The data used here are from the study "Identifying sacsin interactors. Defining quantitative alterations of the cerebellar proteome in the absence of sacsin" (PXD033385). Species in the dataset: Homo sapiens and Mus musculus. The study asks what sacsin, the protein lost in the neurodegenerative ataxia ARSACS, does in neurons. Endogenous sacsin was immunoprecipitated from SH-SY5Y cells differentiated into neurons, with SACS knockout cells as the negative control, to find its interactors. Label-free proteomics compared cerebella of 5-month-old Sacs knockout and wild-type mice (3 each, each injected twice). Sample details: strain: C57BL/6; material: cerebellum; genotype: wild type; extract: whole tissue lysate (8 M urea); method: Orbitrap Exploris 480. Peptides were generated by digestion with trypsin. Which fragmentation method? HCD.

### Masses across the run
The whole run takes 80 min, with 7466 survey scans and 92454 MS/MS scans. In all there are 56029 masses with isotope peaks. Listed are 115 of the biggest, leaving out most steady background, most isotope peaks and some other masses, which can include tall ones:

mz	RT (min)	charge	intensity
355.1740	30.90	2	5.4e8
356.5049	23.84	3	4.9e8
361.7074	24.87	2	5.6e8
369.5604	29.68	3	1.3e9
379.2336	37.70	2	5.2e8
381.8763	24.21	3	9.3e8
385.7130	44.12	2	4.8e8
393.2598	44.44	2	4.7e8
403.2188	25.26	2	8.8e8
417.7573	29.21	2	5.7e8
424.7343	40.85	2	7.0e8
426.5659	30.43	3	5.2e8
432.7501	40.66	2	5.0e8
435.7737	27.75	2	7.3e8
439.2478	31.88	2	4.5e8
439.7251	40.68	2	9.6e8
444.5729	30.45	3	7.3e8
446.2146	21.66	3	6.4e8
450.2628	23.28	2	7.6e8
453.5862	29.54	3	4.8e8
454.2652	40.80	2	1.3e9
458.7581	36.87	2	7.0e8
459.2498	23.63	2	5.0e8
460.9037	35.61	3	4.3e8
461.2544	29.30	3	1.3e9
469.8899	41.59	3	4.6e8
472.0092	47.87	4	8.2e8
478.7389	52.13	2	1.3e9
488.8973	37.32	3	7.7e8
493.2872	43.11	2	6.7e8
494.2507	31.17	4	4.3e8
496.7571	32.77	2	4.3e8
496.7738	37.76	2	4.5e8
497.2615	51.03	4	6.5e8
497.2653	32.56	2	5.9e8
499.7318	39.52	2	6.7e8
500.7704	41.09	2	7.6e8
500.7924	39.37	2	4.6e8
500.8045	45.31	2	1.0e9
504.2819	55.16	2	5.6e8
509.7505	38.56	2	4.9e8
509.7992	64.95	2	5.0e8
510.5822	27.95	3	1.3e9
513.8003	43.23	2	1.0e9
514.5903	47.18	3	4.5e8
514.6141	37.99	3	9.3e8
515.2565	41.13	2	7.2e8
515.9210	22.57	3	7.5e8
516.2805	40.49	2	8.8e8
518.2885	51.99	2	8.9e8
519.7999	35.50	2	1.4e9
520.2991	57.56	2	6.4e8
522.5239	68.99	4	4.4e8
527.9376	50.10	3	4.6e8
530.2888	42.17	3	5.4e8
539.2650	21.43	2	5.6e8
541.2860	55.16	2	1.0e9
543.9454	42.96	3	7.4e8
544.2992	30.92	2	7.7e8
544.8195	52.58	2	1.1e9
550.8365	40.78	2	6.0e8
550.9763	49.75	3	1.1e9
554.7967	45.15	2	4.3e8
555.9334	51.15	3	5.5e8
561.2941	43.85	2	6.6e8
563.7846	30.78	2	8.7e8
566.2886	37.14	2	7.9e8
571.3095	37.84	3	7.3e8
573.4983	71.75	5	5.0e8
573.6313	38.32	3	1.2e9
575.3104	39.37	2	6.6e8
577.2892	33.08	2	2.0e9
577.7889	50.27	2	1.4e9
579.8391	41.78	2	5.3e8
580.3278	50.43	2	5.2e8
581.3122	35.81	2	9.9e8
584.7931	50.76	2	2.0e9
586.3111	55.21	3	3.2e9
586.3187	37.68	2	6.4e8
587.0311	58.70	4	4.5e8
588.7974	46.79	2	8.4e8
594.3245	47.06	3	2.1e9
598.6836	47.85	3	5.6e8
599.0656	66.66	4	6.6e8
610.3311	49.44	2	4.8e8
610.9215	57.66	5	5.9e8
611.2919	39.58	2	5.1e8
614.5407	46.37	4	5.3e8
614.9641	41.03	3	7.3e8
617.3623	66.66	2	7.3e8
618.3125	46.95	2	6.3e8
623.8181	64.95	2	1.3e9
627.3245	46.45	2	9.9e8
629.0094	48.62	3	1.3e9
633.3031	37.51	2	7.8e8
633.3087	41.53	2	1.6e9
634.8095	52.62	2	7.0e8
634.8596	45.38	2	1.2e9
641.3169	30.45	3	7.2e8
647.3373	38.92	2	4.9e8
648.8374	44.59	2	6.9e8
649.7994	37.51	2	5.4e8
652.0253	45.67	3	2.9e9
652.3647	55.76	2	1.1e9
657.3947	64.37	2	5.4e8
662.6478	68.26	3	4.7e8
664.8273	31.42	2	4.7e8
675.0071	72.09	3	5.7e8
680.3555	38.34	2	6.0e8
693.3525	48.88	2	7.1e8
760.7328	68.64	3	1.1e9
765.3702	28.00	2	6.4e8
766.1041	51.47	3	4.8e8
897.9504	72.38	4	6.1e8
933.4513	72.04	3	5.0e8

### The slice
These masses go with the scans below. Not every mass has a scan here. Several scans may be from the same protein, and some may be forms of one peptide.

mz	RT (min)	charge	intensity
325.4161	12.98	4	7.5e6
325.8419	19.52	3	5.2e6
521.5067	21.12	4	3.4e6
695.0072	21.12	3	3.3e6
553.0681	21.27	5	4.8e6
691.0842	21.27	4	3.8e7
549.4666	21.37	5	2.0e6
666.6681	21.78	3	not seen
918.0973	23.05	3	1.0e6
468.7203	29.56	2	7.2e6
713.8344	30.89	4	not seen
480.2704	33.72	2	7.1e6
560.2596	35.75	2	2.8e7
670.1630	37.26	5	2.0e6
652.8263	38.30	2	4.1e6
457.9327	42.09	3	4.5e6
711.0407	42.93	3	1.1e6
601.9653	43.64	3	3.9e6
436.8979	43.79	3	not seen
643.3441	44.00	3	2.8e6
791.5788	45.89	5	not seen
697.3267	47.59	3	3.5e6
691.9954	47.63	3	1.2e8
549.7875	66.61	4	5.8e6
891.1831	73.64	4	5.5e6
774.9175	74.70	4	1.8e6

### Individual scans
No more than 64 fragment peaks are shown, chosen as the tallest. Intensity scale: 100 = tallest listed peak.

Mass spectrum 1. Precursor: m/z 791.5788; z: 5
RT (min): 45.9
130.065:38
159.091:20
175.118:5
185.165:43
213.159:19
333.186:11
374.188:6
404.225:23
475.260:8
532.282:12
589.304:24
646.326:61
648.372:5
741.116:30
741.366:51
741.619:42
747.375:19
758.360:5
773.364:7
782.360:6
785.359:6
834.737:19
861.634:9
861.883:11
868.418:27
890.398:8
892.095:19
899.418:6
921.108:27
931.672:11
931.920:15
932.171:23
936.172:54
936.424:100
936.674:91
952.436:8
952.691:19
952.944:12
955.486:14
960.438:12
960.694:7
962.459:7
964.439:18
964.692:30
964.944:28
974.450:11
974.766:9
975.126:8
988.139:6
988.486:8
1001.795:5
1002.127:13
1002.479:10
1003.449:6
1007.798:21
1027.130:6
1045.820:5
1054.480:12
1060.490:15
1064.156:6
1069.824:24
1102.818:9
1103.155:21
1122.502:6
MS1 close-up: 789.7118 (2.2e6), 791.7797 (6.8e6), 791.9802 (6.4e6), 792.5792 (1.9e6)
Peptide: VLGQLHGGPSSC(+57.02)SATGTNRSDQYGRVFTSWTGGGAAASR
Reliability: 0.90
Runners-up: none in contention
Explained peaks:
ion	m/z
y1	175.118
y3	333.186
y4	404.225
y5	475.260
y6	532.282
y7	589.304
y8	646.326
y9	747.375
y9++	374.188
y24+++	834.737
y25+++	868.418
y26+++	892.095
y27+++	921.108
y28+++	974.450
y29+++	1003.449
y33+++	1102.818
b2	213.159
b6	648.372
b29+++	1007.798
b30+++	1069.824
y11-H2O	1002.479
a2	185.165
W immonium	159.091
y33+++ isotope	1103.155

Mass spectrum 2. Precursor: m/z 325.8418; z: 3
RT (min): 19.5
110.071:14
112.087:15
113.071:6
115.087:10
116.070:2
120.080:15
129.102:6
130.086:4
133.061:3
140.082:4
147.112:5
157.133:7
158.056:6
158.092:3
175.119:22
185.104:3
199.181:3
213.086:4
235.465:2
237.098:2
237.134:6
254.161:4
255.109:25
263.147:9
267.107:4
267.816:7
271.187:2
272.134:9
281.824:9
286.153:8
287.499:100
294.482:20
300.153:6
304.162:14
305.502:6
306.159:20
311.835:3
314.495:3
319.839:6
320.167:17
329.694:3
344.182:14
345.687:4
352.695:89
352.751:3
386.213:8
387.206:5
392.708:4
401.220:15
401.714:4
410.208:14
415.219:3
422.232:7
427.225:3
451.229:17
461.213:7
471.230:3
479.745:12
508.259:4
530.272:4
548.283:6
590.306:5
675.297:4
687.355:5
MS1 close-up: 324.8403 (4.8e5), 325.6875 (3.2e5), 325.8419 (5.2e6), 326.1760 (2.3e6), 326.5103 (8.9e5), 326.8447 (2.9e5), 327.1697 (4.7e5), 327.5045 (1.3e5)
Peptide: RDRPFER
Reliability: 0.99
Runners-up: none in contention
Explained peaks:
ion	m/z
y1	175.119
y2	304.162
y3	451.229
y4	548.283
y5++	352.695
y5+++	235.465
y6++	410.208
b2	272.134
b4++	263.147
y1-NH3	158.092
y2-H2O	286.153
y4-H2O	530.272
y5-NH3	687.355
y5-NH3++	344.182
b2-NH3	255.109
b4-NH3	508.259
precursor-H2O+++	319.839
precursor-NH3+++	320.167
RP internal	254.161
R-NH3 immonium	112.087
F immonium	120.080

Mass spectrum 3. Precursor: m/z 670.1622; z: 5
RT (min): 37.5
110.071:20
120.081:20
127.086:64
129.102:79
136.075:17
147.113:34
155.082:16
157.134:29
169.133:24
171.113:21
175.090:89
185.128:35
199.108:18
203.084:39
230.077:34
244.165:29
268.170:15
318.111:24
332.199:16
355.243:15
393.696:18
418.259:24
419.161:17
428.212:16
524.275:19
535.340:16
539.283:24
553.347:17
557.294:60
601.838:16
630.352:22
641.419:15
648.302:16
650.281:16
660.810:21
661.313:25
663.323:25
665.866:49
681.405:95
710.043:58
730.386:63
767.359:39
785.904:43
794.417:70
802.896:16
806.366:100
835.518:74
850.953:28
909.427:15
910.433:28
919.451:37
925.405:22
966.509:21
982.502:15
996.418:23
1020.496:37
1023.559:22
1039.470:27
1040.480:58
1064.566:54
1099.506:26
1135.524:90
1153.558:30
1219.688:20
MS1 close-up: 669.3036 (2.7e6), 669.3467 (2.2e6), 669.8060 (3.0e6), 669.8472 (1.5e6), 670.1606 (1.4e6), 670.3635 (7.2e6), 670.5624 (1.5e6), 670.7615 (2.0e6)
Peptide: VRVPTQPTSGPVPTTQIQEASAEHPPAVAPRK
Reliability: 0.90
Runners-up: none in contention
Explained peaks:
ion	m/z
y1	147.113
y6	641.419
y8	835.518
y8++	418.259
y12++	630.352
y13++	665.866
y14++	730.386
y15++	794.417
y16++	850.953
y20++	1064.566
y20+++	710.043
b3	355.243
b5	553.347
b6	681.405
b10	1023.559
b12	1219.688
y1-H2O	129.102
y15-NH3++	785.904
b2-NH3++	120.081
b5-H2O	535.340
b5-H2O++	268.170
b6-H2O++	332.199
b12-NH3++	601.838
TQPT internal	428.212
PTSGPV internal	539.283
H immonium	110.071

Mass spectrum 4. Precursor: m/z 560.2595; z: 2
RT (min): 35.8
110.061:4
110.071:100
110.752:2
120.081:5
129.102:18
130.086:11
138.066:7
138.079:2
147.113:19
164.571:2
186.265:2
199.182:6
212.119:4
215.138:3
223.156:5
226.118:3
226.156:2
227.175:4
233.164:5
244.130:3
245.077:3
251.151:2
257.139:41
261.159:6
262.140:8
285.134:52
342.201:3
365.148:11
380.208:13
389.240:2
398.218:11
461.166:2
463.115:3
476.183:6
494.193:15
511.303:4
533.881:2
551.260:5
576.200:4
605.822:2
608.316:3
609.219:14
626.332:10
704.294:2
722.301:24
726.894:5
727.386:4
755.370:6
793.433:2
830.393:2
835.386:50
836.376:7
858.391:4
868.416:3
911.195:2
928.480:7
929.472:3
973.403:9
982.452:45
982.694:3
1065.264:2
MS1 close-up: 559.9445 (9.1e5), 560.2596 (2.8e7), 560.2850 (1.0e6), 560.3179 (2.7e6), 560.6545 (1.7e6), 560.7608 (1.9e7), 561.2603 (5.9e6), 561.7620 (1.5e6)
Peptide: HFILDECDK
Reliability: 0.99
Runners-up: none in contention
Explained peaks:
ion	m/z
y1	147.113
y2	262.140
y3	365.148
y4	494.193
y5	609.219
y6	722.301
y7	835.386
y8	982.452
b2	285.134
b3	398.218
b4	511.303
b5	626.332
b6	755.370
b8	973.403
y1-H2O	129.102
y1-NH3	130.086
y2-H2O	244.130
y4-H2O	476.183
y6-H2O	704.294
b3-H2O	380.208
b5-H2O	608.316
a2	257.139
precursor-H2O++	551.260
IL-CO internal	199.182
IL internal	227.175
FI-CO internal	233.164
DE internal	245.077
FI internal	261.159
ILD internal	342.201
DECD internal	463.115
H immonium	110.071
F immonium	120.081

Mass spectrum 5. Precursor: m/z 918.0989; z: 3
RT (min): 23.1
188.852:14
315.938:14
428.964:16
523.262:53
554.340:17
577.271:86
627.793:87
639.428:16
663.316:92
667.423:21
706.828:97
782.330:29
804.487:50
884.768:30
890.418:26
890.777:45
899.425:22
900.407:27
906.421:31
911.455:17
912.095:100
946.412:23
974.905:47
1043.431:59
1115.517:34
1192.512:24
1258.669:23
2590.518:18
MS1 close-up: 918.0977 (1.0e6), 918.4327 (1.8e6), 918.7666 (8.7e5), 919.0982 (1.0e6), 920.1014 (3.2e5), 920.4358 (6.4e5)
Peptide: RVLGQLHGGPSSC(+47.98)SATGTNRSDQYGR
Reliability: 0.40
Runners-up: none in contention
Explained peaks:
ion	m/z
y4	523.262
y10++	577.271
y11++	627.793
y12++	663.316
y13++	706.828
y14++	782.330
y19++	974.905
y20++	1043.431
y23++	1192.512
b5	554.340
b6	667.423
b7	804.487
b22++	1115.517
a6	639.428
precursor-H2O+++	912.095

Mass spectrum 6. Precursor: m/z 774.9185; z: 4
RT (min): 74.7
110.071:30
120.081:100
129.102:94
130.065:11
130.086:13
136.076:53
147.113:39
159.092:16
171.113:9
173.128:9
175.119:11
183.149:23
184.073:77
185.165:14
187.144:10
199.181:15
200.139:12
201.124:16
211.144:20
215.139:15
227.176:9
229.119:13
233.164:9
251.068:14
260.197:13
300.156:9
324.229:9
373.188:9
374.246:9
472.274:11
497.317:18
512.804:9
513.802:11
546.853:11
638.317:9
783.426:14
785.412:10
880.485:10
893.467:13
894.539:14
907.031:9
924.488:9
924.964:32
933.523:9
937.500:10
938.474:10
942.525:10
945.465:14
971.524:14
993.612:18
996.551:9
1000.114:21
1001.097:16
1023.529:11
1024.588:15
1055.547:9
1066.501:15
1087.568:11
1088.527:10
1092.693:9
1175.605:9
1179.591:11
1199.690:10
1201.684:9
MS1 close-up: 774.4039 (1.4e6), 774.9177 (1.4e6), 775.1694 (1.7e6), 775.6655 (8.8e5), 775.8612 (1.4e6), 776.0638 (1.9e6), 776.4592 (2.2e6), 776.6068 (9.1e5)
Peptide: ILRVAPPFVVVYLIYTWGNQEFEQSK
Reliability: 0.90
Runners-up: none in contention
Explained peaks:
ion	m/z
y1	147.113
y5	638.317
y19++	1175.605
b2	227.176
b7++	374.246
b8	894.539
b9	993.612
b9++	497.317
b10	1092.693
b10++	546.853
y1-H2O	129.102
y1-NH3	130.086
b4-NH3++	233.164
a2	199.181
F immonium	120.081
Y immonium	136.076
W immonium	159.092

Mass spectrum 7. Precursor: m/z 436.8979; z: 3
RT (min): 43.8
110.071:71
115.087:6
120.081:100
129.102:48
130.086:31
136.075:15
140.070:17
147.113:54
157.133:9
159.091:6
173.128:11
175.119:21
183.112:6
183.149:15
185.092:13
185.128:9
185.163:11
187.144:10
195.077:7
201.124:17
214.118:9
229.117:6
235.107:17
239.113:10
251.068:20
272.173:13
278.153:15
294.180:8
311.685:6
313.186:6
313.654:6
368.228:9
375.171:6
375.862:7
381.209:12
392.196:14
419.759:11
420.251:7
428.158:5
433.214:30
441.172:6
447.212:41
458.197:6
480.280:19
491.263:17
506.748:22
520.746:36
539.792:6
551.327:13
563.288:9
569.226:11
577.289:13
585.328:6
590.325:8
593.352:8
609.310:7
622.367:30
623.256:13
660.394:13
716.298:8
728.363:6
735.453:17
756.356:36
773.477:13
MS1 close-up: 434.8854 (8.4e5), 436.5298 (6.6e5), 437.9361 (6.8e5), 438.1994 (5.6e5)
Peptide: ETDDILAFTRK
Reliability: 0.99
Runners-up: none in contention
Explained peaks:
ion	m/z
y1	147.113
y4	551.327
y5	622.367
y5++	311.685
y6	735.453
y6++	368.228
y9++	539.792
y10++	590.325
y1-H2O	129.102
y1-NH3	130.086
F immonium	120.081
Probably mixed in: THSDQFLVSFK [z=3] - b2 239.113, y2 294.180, b4 441.172, y4 480.280, b5 569.226, b6 716.298

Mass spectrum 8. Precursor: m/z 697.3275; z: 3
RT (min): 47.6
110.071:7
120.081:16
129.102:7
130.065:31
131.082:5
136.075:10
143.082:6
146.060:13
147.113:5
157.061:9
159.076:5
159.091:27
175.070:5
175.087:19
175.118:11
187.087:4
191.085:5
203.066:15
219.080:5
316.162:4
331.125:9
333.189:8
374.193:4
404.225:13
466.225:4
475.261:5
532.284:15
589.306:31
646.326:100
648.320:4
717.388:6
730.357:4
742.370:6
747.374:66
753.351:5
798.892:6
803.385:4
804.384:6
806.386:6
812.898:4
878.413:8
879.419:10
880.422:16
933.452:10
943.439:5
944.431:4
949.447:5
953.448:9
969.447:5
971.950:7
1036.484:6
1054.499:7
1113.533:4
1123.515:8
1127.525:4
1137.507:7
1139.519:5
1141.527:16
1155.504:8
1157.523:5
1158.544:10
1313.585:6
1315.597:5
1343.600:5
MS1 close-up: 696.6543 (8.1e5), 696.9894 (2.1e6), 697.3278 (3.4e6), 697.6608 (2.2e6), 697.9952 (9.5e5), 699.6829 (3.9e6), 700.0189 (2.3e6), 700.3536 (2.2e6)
Relative to scan 1, the neutral mass is about 1863.90 Da lighter. Recurring here: scan 1's y3, y4, y5, y6, y7, y8, y9 and y9++.
Peptide: SDQYGRVFTSW(+15.99)TGGGAAASR
Reliability: 0.75
Runners-up: none in contention
Explained peaks:
ion	m/z
y1	175.118
y3	333.189
y4	404.225
y5	475.261
y6	532.284
y7	589.306
y8	646.326
y9	747.374
y9++	374.193
y10	949.447
y11	1036.484
y16++	798.892
y17++	880.422
b2	203.066
b3	331.125
b7	806.386
b8	953.448
b9	1054.499
b10	1141.527
b11	1343.600
y3-NH3	316.162
y10-H2O++	466.225
b10-H2O	1123.515
a2	175.070
a10	1113.533
TG-CO internal	131.082
AA internal	143.082
TG internal	159.076
F immonium	120.081
Y immonium	136.075
W immonium	159.091

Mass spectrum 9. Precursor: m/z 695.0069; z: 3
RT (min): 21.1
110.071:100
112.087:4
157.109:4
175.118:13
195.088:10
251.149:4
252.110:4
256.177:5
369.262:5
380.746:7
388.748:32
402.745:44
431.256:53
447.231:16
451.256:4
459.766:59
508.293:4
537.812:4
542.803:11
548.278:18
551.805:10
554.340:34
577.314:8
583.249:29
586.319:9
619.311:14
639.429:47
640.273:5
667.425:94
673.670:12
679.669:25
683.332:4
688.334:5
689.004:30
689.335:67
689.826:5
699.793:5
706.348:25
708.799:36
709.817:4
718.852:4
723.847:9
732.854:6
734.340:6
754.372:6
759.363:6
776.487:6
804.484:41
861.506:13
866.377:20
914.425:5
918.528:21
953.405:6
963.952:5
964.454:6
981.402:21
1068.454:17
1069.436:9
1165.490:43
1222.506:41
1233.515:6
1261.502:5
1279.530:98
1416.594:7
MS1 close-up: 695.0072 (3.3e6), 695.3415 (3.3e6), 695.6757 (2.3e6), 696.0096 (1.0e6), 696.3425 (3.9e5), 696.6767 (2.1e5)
Peptide: RVLGQLHGGPSS(+27.99)C(+57.02)SATGTNR
Reliability: 0.85
Runners-up: RVLGQLHGGPS(+27.99)SC(+57.02)SATGTNR [0.05]
Explained peaks, taking the likeliest candidate:
ion	m/z
y1	175.118
y4	447.231
y5	548.278
y6	619.311
y7	706.348
y8	866.377
y9	981.402
y11	1165.490
y11++	583.249
y12	1222.506
y13	1279.530
y13++	640.273
y14	1416.594
y14++	708.799
y18++	914.425
y19++	963.952
b2	256.177
b3	369.262
b5	554.340
b6	667.425
b7	804.484
b7++	402.745
b8	861.506
b8++	431.256
b9	918.528
b9++	459.766
b10++	508.293
b11++	551.805
b13++	689.335
b14++	732.854
y1-H2O	157.109
y7-H2O	688.334
y14-H2O++	699.793
b9-NH3++	451.256
b11-H2O++	542.803
b14-H2O++	723.847
b15-H2O++	759.363
a6	639.429
a7	776.487
precursor-H2O+++	689.004
HG internal	195.088
LH internal	251.149
HGG internal	252.110
H immonium	110.071
R-NH3 immonium	112.087
y19++ isotope	964.454

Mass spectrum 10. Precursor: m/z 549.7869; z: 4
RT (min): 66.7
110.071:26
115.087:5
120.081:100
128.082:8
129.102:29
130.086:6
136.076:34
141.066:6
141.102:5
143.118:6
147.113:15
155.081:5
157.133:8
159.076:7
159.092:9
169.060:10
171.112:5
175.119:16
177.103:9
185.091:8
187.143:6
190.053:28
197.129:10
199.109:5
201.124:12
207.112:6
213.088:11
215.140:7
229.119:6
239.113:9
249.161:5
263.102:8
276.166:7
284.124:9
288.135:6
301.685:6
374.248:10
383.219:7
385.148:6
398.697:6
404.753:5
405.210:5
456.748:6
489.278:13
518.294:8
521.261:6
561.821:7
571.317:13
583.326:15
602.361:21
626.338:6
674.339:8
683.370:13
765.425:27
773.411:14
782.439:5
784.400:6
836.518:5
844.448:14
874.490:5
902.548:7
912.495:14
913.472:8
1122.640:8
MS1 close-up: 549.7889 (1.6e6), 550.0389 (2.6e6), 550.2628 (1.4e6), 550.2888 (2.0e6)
Peptide: EGFDPSVVKDPLFYLDARK
Reliability: 0.99
Runners-up: none in contention
Explained peaks:
ion	m/z
y1	147.113
y3	374.248
y4	489.278
y5	602.361
y5++	301.685
y6	765.425
y6++	383.219
y7	912.495
y7++	456.748
y9	1122.640
y9++	561.821
y11++	683.370
y13++	782.439
y15++	874.490
y15+++	583.326
y1-H2O	129.102
y1-NH3	130.086
b2-H2O	169.060
a2	159.076
PS internal	185.091
LD-CO internal	201.124
DP internal	213.088
LD internal	229.119
FD internal	263.102
F immonium	120.081
Y immonium	136.076

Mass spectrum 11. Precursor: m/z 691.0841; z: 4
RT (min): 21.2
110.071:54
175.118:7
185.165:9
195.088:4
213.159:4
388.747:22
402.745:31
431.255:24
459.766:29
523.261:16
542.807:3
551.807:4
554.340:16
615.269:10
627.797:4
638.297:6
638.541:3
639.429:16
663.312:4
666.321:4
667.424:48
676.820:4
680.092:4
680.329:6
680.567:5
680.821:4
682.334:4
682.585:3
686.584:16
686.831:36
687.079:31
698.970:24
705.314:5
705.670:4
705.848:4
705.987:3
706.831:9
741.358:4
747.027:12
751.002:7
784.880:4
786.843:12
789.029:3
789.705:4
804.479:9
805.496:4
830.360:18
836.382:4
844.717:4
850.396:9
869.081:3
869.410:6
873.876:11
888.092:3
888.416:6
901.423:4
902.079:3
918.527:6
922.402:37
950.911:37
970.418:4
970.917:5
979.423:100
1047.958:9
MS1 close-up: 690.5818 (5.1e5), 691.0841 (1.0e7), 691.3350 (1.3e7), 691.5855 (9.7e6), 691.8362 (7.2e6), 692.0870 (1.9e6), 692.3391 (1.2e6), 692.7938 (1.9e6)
Relative to scan 9, this peptide measures about 678.31 Da heavier. The peaks in common include that scan's b6, b7, b7++, b8++, b9, b9++, b11++ and y1. Moved by the same mass, divided by the ion's charge: that scan's y11++ to 922.402 (y17++ here), y13++ to 979.423 (y19++ here), y14++ to 1047.958 (y20++ here).
Peptide: RVLGQLHGGPSSC(+57.02)SATGTNRSDQYGR
Reliability: 0.99
Runners-up: none in contention
Explained peaks:
ion	m/z
y1	175.118
y4	523.261
y11++	627.797
y12++	663.312
y13++	706.831
y14++	786.843
y15++	830.360
y16++	873.876
y17++	922.402
y17+++	615.269
y18++	950.911
y19++	979.423
y20++	1047.958
y20+++	698.970
y25+++	869.081
b5	554.340
b6	667.424
b7	804.479
b7++	402.745
b8++	431.255
b9	918.527
b9++	459.766
b11++	551.807
b22+++	747.027
b23+++	789.705
y19-H2O++	970.418
y19-NH3++	970.917
b11-H2O++	542.807
a6	639.429
precursor-H2O++++	686.584
precursor-NH3++++	686.831
VL-CO internal	185.165
HG internal	195.088
VL internal	213.159
H immonium	110.071
precursor-NH3++++ isotope	687.079
y25+++ isotope	869.410

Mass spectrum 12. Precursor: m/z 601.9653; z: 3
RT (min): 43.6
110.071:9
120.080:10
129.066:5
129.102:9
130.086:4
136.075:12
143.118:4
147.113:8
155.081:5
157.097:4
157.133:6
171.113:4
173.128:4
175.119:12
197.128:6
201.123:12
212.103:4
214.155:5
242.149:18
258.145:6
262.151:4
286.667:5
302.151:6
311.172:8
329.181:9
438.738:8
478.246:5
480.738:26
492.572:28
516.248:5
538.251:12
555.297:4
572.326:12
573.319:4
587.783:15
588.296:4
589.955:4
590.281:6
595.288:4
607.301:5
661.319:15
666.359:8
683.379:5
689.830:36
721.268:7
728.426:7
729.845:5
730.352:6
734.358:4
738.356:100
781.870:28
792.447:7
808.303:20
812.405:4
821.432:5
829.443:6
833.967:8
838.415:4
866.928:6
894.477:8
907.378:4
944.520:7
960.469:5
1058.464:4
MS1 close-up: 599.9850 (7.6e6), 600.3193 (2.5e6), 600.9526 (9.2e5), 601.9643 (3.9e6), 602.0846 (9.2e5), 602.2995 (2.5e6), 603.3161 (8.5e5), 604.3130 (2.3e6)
Peptide: AGLSPGFVDMGAEPGRSR
Reliability: 0.99
Runners-up: none in contention
Explained peaks:
ion	m/z
y1	175.119
y2	262.151
y5	572.326
y5++	286.667
y9	960.469
y9++	480.738
y10++	538.251
y11++	587.783
y12++	661.319
y13++	689.830
y14++	738.356
y15++	781.870
y16++	838.415
y17++	866.928
b2	129.066
b3	242.149
b4	329.181
y5-NH3	555.297
y8-NH3	812.405
y10-NH3	1058.464
y14-NH3++	729.845
b4-H2O	311.172
a3	214.155
GL-CO internal	143.118
PG internal	155.081
GL internal	171.113
LS-CO internal	173.128
LS internal	201.123
GLS internal	258.145
PGF internal	302.151
PGFVD internal	516.248
F immonium	120.080
y14-NH3++ isotope	730.352

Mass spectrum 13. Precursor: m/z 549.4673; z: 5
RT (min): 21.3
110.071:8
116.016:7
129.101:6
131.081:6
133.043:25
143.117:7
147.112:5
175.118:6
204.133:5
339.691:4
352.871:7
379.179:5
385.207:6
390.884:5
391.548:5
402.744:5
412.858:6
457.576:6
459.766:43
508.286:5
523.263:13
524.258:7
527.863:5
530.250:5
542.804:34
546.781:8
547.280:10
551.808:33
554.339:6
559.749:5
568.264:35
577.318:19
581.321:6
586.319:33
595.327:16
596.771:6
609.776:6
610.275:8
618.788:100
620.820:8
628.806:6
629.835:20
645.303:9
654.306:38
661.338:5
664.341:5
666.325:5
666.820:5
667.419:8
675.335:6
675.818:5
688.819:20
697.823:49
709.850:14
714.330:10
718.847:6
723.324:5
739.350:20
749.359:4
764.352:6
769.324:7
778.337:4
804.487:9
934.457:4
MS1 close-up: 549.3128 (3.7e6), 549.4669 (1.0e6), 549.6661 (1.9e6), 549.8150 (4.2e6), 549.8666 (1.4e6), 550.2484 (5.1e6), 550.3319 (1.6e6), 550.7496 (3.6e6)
Peptide: RVLGQLHGGPSSC(+57.02)SATGT(-18.01)NRSDQYGR
Reliability: 0.45
Runners-up: RVLGQLHGGPSSC(+57.02)SATGTNRS(-18.01)DQYGR [0.25]; RVLGQLHGGPSSC(+57.02)SATGTNRSD(-18.01)QYGR [0.15]
Explained peaks, taking the likeliest candidate:
ion	m/z
y1	175.118
y4	523.263
y10++	568.264
y10+++	379.179
y11++	618.788
y11+++	412.858
y12++	654.306
y13++	697.823
b5	554.339
b6	667.419
b7	804.487
b7++	402.744
b9++	459.766
b10++	508.286
b11++	551.808
b12++	595.327
b13++	675.335
b14++	718.847
y10-NH3++	559.749
y11-H2O++	609.776
y11-NH3++	610.275
y12-H2O++	645.303
y13-H2O++	688.819
y14-NH3++	769.324
b11-H2O++	542.804
b12-H2O++	586.319
b13-NH3++	666.820
b14-H2O++	709.850
H immonium	110.071
C(cam) immonium	133.043

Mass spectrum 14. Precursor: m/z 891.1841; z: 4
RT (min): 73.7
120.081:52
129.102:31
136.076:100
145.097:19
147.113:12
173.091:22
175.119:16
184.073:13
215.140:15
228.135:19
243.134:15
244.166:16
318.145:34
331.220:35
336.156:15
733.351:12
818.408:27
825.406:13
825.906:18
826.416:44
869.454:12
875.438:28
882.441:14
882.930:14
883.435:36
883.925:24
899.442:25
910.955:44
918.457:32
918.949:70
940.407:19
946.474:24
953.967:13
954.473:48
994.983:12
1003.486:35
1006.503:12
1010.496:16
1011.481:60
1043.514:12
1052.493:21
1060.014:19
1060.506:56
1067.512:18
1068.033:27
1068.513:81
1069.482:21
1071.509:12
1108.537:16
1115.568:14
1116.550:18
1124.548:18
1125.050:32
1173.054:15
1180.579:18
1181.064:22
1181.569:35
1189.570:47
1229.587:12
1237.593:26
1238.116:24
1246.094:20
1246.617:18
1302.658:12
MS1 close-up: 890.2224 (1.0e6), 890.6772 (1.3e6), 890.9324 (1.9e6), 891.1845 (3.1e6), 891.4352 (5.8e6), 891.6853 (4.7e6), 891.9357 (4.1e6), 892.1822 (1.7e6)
Peptide: ATYATSDFTLLELNNAANPAFNLFWAGW(+15.99)DRR
Reliability: 0.25
Runners-up: ATYATSDFTLLELNNAANPAFNLFW(+15.99)AGWDRR [0.25]; ATYATSDFTLLELNNAANP(+15.99)AFNLFWAGWDRR [0.20]
Explained peaks, taking the likeliest candidate:
ion	m/z
y1	175.119
y2	331.220
y13++	826.416
y14++	883.435
y15++	918.949
y16++	954.473
y17++	1011.481
y18++	1068.513
y19++	1125.050
y20++	1189.570
y21++	1246.094
y22++	1302.658
b2	173.091
b3	336.156
b10	1071.509
y11-H2O++	733.351
y18-NH3++	1060.014
y19-NH3++	1116.550
y20-H2O++	1180.579
y20-NH3++	1181.064
y21-NH3++	1237.593
b3-H2O	318.145
b9-H2O	940.407
a2	145.097
TL internal	215.140
LN internal	228.135
LE internal	243.134
F immonium	120.081
Y immonium	136.076
y20-NH3++ isotope	1181.569

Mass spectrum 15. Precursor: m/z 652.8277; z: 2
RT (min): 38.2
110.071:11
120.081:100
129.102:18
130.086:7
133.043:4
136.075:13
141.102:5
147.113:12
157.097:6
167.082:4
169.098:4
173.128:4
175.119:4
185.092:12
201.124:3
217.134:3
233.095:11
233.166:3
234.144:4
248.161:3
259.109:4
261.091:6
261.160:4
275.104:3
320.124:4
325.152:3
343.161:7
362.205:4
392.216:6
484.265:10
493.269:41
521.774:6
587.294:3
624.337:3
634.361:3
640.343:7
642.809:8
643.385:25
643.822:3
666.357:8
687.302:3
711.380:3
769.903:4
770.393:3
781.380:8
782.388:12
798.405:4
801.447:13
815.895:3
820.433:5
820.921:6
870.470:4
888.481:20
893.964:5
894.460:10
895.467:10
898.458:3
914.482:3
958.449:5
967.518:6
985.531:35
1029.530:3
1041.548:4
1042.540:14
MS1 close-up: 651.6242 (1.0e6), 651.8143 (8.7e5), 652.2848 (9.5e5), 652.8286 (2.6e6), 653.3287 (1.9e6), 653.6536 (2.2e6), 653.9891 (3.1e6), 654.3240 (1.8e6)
Peptide: DGFPSGTPALNTK
Reliability: 0.99
Runners-up: none in contention
Explained peaks:
ion	m/z
y1	147.113
y2	248.161
y3	362.205
y6	643.385
y8	801.447
y9	888.481
y10	985.531
y10++	493.269
b3	320.124
y1-H2O	129.102
y1-NH3	130.086
y9-H2O	870.470
y10-H2O	967.518
y10-H2O++	484.265
precursor-H2O++	643.822
PA-CO internal	141.102
PS-CO internal	157.097
PS-H2O internal	167.082
PA internal	169.098
PS internal	185.092
PSGT internal	343.161
F immonium	120.081

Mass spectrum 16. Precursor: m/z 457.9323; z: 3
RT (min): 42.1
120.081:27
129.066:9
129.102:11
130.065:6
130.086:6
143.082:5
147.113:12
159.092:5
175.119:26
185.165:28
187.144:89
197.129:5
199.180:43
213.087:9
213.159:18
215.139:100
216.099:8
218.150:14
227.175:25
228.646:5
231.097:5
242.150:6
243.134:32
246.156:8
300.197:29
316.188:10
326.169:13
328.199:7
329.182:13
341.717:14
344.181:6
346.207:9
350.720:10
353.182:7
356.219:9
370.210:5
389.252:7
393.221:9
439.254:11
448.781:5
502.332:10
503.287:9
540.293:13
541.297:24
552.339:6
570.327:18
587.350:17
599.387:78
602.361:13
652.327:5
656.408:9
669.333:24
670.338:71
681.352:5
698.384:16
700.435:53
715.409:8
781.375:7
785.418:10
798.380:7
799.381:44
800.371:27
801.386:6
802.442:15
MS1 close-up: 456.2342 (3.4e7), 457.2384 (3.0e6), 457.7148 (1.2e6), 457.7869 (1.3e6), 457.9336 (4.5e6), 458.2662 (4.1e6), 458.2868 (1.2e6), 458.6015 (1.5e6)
Peptide: IIETLSQQLQAK
Reliability: 0.99
Runners-up: none in contention
Explained peaks:
ion	m/z
y1	147.113
y2	218.150
y3	346.207
y5	587.350
y6	715.409
y7	802.442
b2	227.175
b3	356.219
y1-H2O	129.102
y1-NH3	130.086
y3-H2O	328.199
y3-NH3	329.182
y5-NH3	570.327
y6-NH3	698.384
y7-NH3	785.418
b4-H2O	439.254
b5-H2O	552.339
a2	199.180
IET-H2O internal	326.169
IET internal	344.181
QQL internal	370.210
Probably mixed in: TLTPLTLR [z=2] - y1 175.119, b2 215.139, b3 316.188, y3 389.252, y4 502.332, y5 599.387, y6 700.435

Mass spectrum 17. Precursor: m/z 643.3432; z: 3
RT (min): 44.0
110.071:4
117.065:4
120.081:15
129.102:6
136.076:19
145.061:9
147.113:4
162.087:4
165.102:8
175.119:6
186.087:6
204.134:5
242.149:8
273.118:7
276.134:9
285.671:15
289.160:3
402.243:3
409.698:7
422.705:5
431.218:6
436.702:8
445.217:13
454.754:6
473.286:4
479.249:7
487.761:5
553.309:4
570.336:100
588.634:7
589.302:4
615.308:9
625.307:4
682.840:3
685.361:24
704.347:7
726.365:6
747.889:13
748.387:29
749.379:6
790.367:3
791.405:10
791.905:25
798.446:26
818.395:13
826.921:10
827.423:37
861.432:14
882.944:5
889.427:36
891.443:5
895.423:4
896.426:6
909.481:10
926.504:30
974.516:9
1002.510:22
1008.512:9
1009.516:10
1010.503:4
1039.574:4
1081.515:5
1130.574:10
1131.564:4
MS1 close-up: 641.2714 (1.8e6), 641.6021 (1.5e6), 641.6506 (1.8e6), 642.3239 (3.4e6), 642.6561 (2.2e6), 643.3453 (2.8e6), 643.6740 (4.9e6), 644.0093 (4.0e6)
Peptide: YNRNGVNALQLDPALNR
Reliability: 0.99
Runners-up: none in contention
Explained peaks:
ion	m/z
y1	175.119
y2	289.160
y3	402.243
y4	473.286
y5	570.336
y5++	285.671
y6	685.361
y7	798.446
y8	926.504
b6	704.347
b7	818.395
b7++	409.698
b8	889.427
b8++	445.217
b9	1002.510
b10	1130.574
y5-NH3	553.309
y8-NH3	909.481
y8-H2O++	454.754
b8-NH3++	436.702
a8	861.432
a9	974.516
NA internal	186.087
LQ internal	242.149
Y immonium	136.076

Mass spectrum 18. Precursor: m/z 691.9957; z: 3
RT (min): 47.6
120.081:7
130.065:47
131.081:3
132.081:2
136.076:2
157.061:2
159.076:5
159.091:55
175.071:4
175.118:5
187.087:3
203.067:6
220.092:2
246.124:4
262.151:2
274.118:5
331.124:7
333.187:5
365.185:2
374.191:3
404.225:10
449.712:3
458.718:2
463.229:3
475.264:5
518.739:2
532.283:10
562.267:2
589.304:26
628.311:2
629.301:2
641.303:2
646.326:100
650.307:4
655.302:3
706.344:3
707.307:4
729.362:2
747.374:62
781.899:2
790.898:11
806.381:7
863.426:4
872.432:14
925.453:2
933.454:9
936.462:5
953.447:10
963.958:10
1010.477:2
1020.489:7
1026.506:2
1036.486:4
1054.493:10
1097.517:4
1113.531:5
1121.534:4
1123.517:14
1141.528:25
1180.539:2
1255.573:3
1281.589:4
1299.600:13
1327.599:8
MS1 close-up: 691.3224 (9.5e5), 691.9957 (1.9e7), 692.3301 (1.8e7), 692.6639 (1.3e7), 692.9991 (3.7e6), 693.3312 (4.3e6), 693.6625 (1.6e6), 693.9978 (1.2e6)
Compared with scan 1, the neutral mass is about 1879.89 Da lighter. Shared peaks include that scan's y3, y4, y5, y6, y7, y8, y9 and y9++.
Peptide: SDQYGRVFTSWTGGGAAASR
Reliability: 0.99
Runners-up: none in contention
Explained peaks:
ion	m/z
y1	175.118
y2	262.151
y3	333.187
y4	404.225
y5	475.264
y6	532.283
y7	589.304
y8	646.326
y9	747.374
y9++	374.191
y10	933.454
y11	1020.489
y12	1121.534
y16++	790.898
y17++	872.432
y18++	936.462
b2	203.067
b3	331.124
b6	707.307
b7	806.381
b8	953.447
b9	1054.493
b10	1141.528
b11	1327.599
y8-H2O	628.311
y8-NH3	629.301
y9-H2O	729.362
y9-H2O++	365.185
y10-NH3++	458.718
y16-H2O++	781.899
y17-H2O++	863.426
b9-H2O	1036.486
b10-H2O	1123.517
b10-H2O++	562.267
b11-H2O++	655.302
a2	175.071
a8	925.453
a9	1026.506
a10	1113.531
TG-CO internal	131.081
TG internal	159.076
SW-CO internal	246.124
SW internal	274.118
F immonium	120.081
Y immonium	136.076
W immonium	159.091

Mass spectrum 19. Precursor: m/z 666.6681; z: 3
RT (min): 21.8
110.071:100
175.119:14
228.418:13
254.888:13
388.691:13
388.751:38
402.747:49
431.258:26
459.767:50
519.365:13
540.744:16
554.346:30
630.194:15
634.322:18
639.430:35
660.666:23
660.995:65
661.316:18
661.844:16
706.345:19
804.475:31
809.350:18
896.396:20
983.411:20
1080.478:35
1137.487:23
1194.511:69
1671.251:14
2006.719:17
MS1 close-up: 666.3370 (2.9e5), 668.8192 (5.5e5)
Against scan 9, the neutral mass is about 85.02 Da lighter. The peaks in common include that scan's b5, b7, b7++, b8++, b9++, y1 and y7. Moved by the same mass, divided by the ion's charge: that scan's y9 to 896.396, y11 to 1080.478, y11++ to 540.744, y12 to 1137.487, y13 to 1194.511.
Peptide: RVLGQLHGGPSSCSATGTNR
Reliability: 0.90
Runners-up: none in contention
Explained peaks:
ion	m/z
y1	175.119
y7	706.345
y8	809.350
y9	896.396
y10	983.411
y11	1080.478
y11++	540.744
y12	1137.487
y13	1194.511
b5	554.346
b7	804.475
b7++	402.747
b8++	431.258
b9++	459.767
precursor-H2O+++	660.666
precursor-NH3+++	660.995
H immonium	110.071

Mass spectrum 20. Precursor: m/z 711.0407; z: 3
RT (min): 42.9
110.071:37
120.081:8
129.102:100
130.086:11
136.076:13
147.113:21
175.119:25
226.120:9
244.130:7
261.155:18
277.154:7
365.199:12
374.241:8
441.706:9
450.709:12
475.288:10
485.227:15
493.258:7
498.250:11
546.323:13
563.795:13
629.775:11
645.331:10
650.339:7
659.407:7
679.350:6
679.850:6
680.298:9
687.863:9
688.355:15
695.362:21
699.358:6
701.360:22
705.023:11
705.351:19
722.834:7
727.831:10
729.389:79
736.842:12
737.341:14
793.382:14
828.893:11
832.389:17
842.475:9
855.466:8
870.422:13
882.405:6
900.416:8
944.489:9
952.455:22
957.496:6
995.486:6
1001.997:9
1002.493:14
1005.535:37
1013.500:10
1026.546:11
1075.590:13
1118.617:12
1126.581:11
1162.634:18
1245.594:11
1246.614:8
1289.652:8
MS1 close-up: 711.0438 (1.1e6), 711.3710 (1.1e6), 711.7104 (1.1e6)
Peptide: KHTSSSGQSIIYIPQDITR
Reliability: 0.90
Runners-up: none in contention
Explained peaks:
ion	m/z
y1	175.119
y6	729.389
y6++	365.199
y7	842.475
y8	1005.535
y9	1118.617
y18++	1001.997
b9	900.416
b9++	450.709
b10	1013.500
b11	1126.581
b11++	563.795
b12	1289.652
b12++	645.331
y4-NH3++	244.130
b9-H2O	882.405
b9-H2O++	441.706
b10-H2O	995.486
b10-H2O++	498.250
H immonium	110.071
Y immonium	136.076
y18++ isotope	1002.493
Probably mixed in: KVC(+57.02)IDSEHSSDTLLATLNK [z=3] - y1 147.113, y2 261.155, y3 374.241, y4 475.288, y5 546.323, y6 659.407, b7 832.389, y11 1162.634

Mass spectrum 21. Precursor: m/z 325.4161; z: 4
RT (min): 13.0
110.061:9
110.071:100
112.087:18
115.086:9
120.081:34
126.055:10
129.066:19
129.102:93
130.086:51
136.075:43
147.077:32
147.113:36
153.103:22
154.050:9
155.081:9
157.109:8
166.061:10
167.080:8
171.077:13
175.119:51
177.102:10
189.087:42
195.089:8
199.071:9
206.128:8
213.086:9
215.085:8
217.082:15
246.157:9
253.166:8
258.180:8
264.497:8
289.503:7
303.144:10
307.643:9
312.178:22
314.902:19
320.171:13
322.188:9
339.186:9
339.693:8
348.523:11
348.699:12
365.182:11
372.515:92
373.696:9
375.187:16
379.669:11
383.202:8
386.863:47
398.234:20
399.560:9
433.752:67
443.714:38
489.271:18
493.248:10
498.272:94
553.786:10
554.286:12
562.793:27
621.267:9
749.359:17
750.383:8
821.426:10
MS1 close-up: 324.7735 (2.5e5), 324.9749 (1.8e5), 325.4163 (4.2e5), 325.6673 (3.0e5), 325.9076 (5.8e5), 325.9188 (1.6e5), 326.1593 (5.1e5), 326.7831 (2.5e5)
Peptide: SSEEAVREVHR
Reliability: 0.99
Runners-up: none in contention
Explained peaks:
ion	m/z
y1	175.119
y2	312.178
y3++	206.128
y5++	348.699
y6++	398.234
y7++	433.752
y7+++	289.503
y8++	498.272
y9++	562.793
y1-H2O	157.109
y5-H2O++	339.693
y8-H2O++	489.271
y9-H2O++	553.786
y9-NH3++	554.286
a2	147.077
H immonium	110.071
R-NH3 immonium	112.087

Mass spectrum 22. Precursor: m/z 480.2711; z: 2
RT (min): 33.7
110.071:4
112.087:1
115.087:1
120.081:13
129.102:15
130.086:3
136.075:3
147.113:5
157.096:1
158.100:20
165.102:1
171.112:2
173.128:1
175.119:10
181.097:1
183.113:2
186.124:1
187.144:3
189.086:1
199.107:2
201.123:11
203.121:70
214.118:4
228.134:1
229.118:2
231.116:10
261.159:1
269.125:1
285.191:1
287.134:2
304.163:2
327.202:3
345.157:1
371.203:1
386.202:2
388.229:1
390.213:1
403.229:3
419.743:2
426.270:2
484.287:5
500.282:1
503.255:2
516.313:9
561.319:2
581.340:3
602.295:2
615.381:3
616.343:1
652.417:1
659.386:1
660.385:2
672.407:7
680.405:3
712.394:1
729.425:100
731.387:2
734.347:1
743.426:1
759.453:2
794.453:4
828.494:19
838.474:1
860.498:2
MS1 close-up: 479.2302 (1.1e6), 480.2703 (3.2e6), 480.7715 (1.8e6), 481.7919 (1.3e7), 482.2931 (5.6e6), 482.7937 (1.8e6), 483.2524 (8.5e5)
Peptide: MVGGVLVER
Reliability: 0.99
Runners-up: none in contention
Explained peaks:
ion	m/z
y1	175.119
y2	304.163
y3	403.229
y4	516.313
y5	615.381
y6	672.407
y7	729.425
y8	828.494
b2	231.116
b4	345.157
y2-NH3	287.134
y3-NH3	386.202
y7-NH3	712.394
a2	203.121
VG-CO internal	129.102
VG internal	157.096
VE-CO internal	201.123
VGG internal	214.118
VE internal	229.118
GGVL internal	327.202
R-NH3 immonium	112.087

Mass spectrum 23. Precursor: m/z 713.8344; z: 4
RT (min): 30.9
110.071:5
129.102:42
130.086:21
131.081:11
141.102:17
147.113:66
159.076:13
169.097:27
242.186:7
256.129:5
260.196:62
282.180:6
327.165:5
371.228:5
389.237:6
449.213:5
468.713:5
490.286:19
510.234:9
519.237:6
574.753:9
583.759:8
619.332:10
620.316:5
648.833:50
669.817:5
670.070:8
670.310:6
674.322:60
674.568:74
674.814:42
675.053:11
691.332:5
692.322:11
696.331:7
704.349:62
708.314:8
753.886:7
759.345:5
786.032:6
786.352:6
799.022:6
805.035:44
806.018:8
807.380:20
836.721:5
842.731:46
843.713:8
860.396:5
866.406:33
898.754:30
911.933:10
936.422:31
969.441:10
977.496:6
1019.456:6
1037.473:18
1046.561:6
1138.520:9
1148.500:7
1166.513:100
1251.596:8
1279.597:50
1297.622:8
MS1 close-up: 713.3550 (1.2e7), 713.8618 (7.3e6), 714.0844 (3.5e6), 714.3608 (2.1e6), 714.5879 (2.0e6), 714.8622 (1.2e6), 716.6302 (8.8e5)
Peptide: ASPALGSGHHDGSGDSLEMSSLDRAQAAK
Reliability: 0.90
Runners-up: none in contention
Explained peaks:
ion	m/z
y1	147.113
y10	1046.561
y14++	753.886
y18++	911.933
y19++	969.441
y20+++	692.322
y23+++	786.032
y24+++	805.035
y25+++	842.731
y26+++	866.406
y27+++	898.754
y27++++	674.322
b2	159.076
b3	256.129
b4	327.165
y1-H2O	129.102
y1-NH3	130.086
b10-H2O++	449.213
a2	131.081
PAL internal	282.180
H immonium	110.071
y27++++ isotope	674.568
y27++++ 2nd isotope	674.814
Probably mixed in: EYRQMVETELK [z=2] - y2 260.196, y3 389.237, y4 490.286, y5 619.332, b5 708.314, b6 807.380, b7 936.422, y8 977.496, b8 1037.473, b9 1166.513, b10 1279.597

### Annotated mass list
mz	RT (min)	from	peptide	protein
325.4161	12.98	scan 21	SSEEAVREVHR	Tppp
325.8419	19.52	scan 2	RDRPFER	Sdcbp
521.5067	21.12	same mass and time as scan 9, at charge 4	RVLGQLHGGPSS(+27.99)C(+57.02)SATGTNR (site uncertain)	Protease 1 (P15636) of Achromobacter lyticus, a contaminant
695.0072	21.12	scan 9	RVLGQLHGGPSS(+27.99)C(+57.02)SATGTNR (site uncertain)	Protease 1 (P15636) of Achromobacter lyticus, a contaminant
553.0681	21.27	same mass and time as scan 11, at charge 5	RVLGQLHGGPSSC(+57.02)SATGTNRSDQYGR	Protease 1 (P15636) of Achromobacter lyticus, a contaminant
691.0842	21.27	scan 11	RVLGQLHGGPSSC(+57.02)SATGTNRSDQYGR	Protease 1 (P15636) of Achromobacter lyticus, a contaminant
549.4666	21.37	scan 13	RVLGQLHGGPSSC(+57.02)SATGT(-18.01)NRSDQYGR (site uncertain)	Protease 1 (P15636) of Achromobacter lyticus, a contaminant
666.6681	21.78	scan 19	RVLGQLHGGPSSCSATGTNR	Protease 1 (P15636) of Achromobacter lyticus, a contaminant
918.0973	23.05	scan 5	RVLGQLHGGPSSC(+47.98)SATGTNRSDQYGR (only a guess)	Protease 1 (P15636) of Achromobacter lyticus, a contaminant, if the peptide is right
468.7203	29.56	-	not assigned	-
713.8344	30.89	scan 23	ASPALGSGHHDGSGDSLEMSSLDRAQAAK	Tomm70
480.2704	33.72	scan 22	MVGGVLVER	Pfdn2
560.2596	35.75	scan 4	HFILDECDK	Ddx39b
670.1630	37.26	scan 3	VRVPTQPTSGPVPTTQIQEASAEHPPAVAPRK	Ndufv3
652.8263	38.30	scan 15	DGFPSGTPALNTK	Pak2
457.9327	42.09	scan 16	IIETLSQQLQAK	Pfdn2
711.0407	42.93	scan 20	KHTSSSGQSIIYIPQDITR	a variant or close relative of Inpp4a
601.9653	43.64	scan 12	AGLSPGFVDMGAEPGRSR	Lpcat4
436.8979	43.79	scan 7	ETDDILAFTRK	Slc39a12
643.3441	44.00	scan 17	YNRNGVNALQLDPALNR	Wdr48
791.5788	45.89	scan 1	VLGQLHGGPSSC(+57.02)SATGTNRSDQYGRVFTSWTGGGAAASR	Protease 1 (P15636) of Achromobacter lyticus, a contaminant
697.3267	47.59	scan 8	SDQYGRVFTSW(+15.99)TGGGAAASR (uncertain)	Protease 1 (P15636) of Achromobacter lyticus, a contaminant, if the peptide is right
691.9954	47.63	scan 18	SDQYGRVFTSWTGGGAAASR	Protease 1 (P15636) of Achromobacter lyticus, a contaminant
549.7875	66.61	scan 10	EGFDPSVVKDPLFYLDARK	Slc27a4
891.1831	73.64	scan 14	ATYATSDFTLLELNNAANPAFNLFWAGW(+15.99)DRR (only a guess)	Protease 1 (P15636) of Achromobacter lyticus, a contaminant, if the peptide is right
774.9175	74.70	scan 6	ILRVAPPFVVVYLIYTWGNQEFEQSK	Uqcrq

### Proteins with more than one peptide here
- Scans 1, 9, 11, 13, 18 and 19: 4 peptides of Protease 1 (P15636, Achromobacter lyticus), a common contaminant. These scans cover residues 409-448 of its 653 residues. Scans 5, 8 and 14 may belong here too.
- Scans 16 and 22: 2 peptides of Prefoldin subunit 2 (Pfdn2, O70591). These scans cover residues 73-81 and 100-111 of its 154 residues.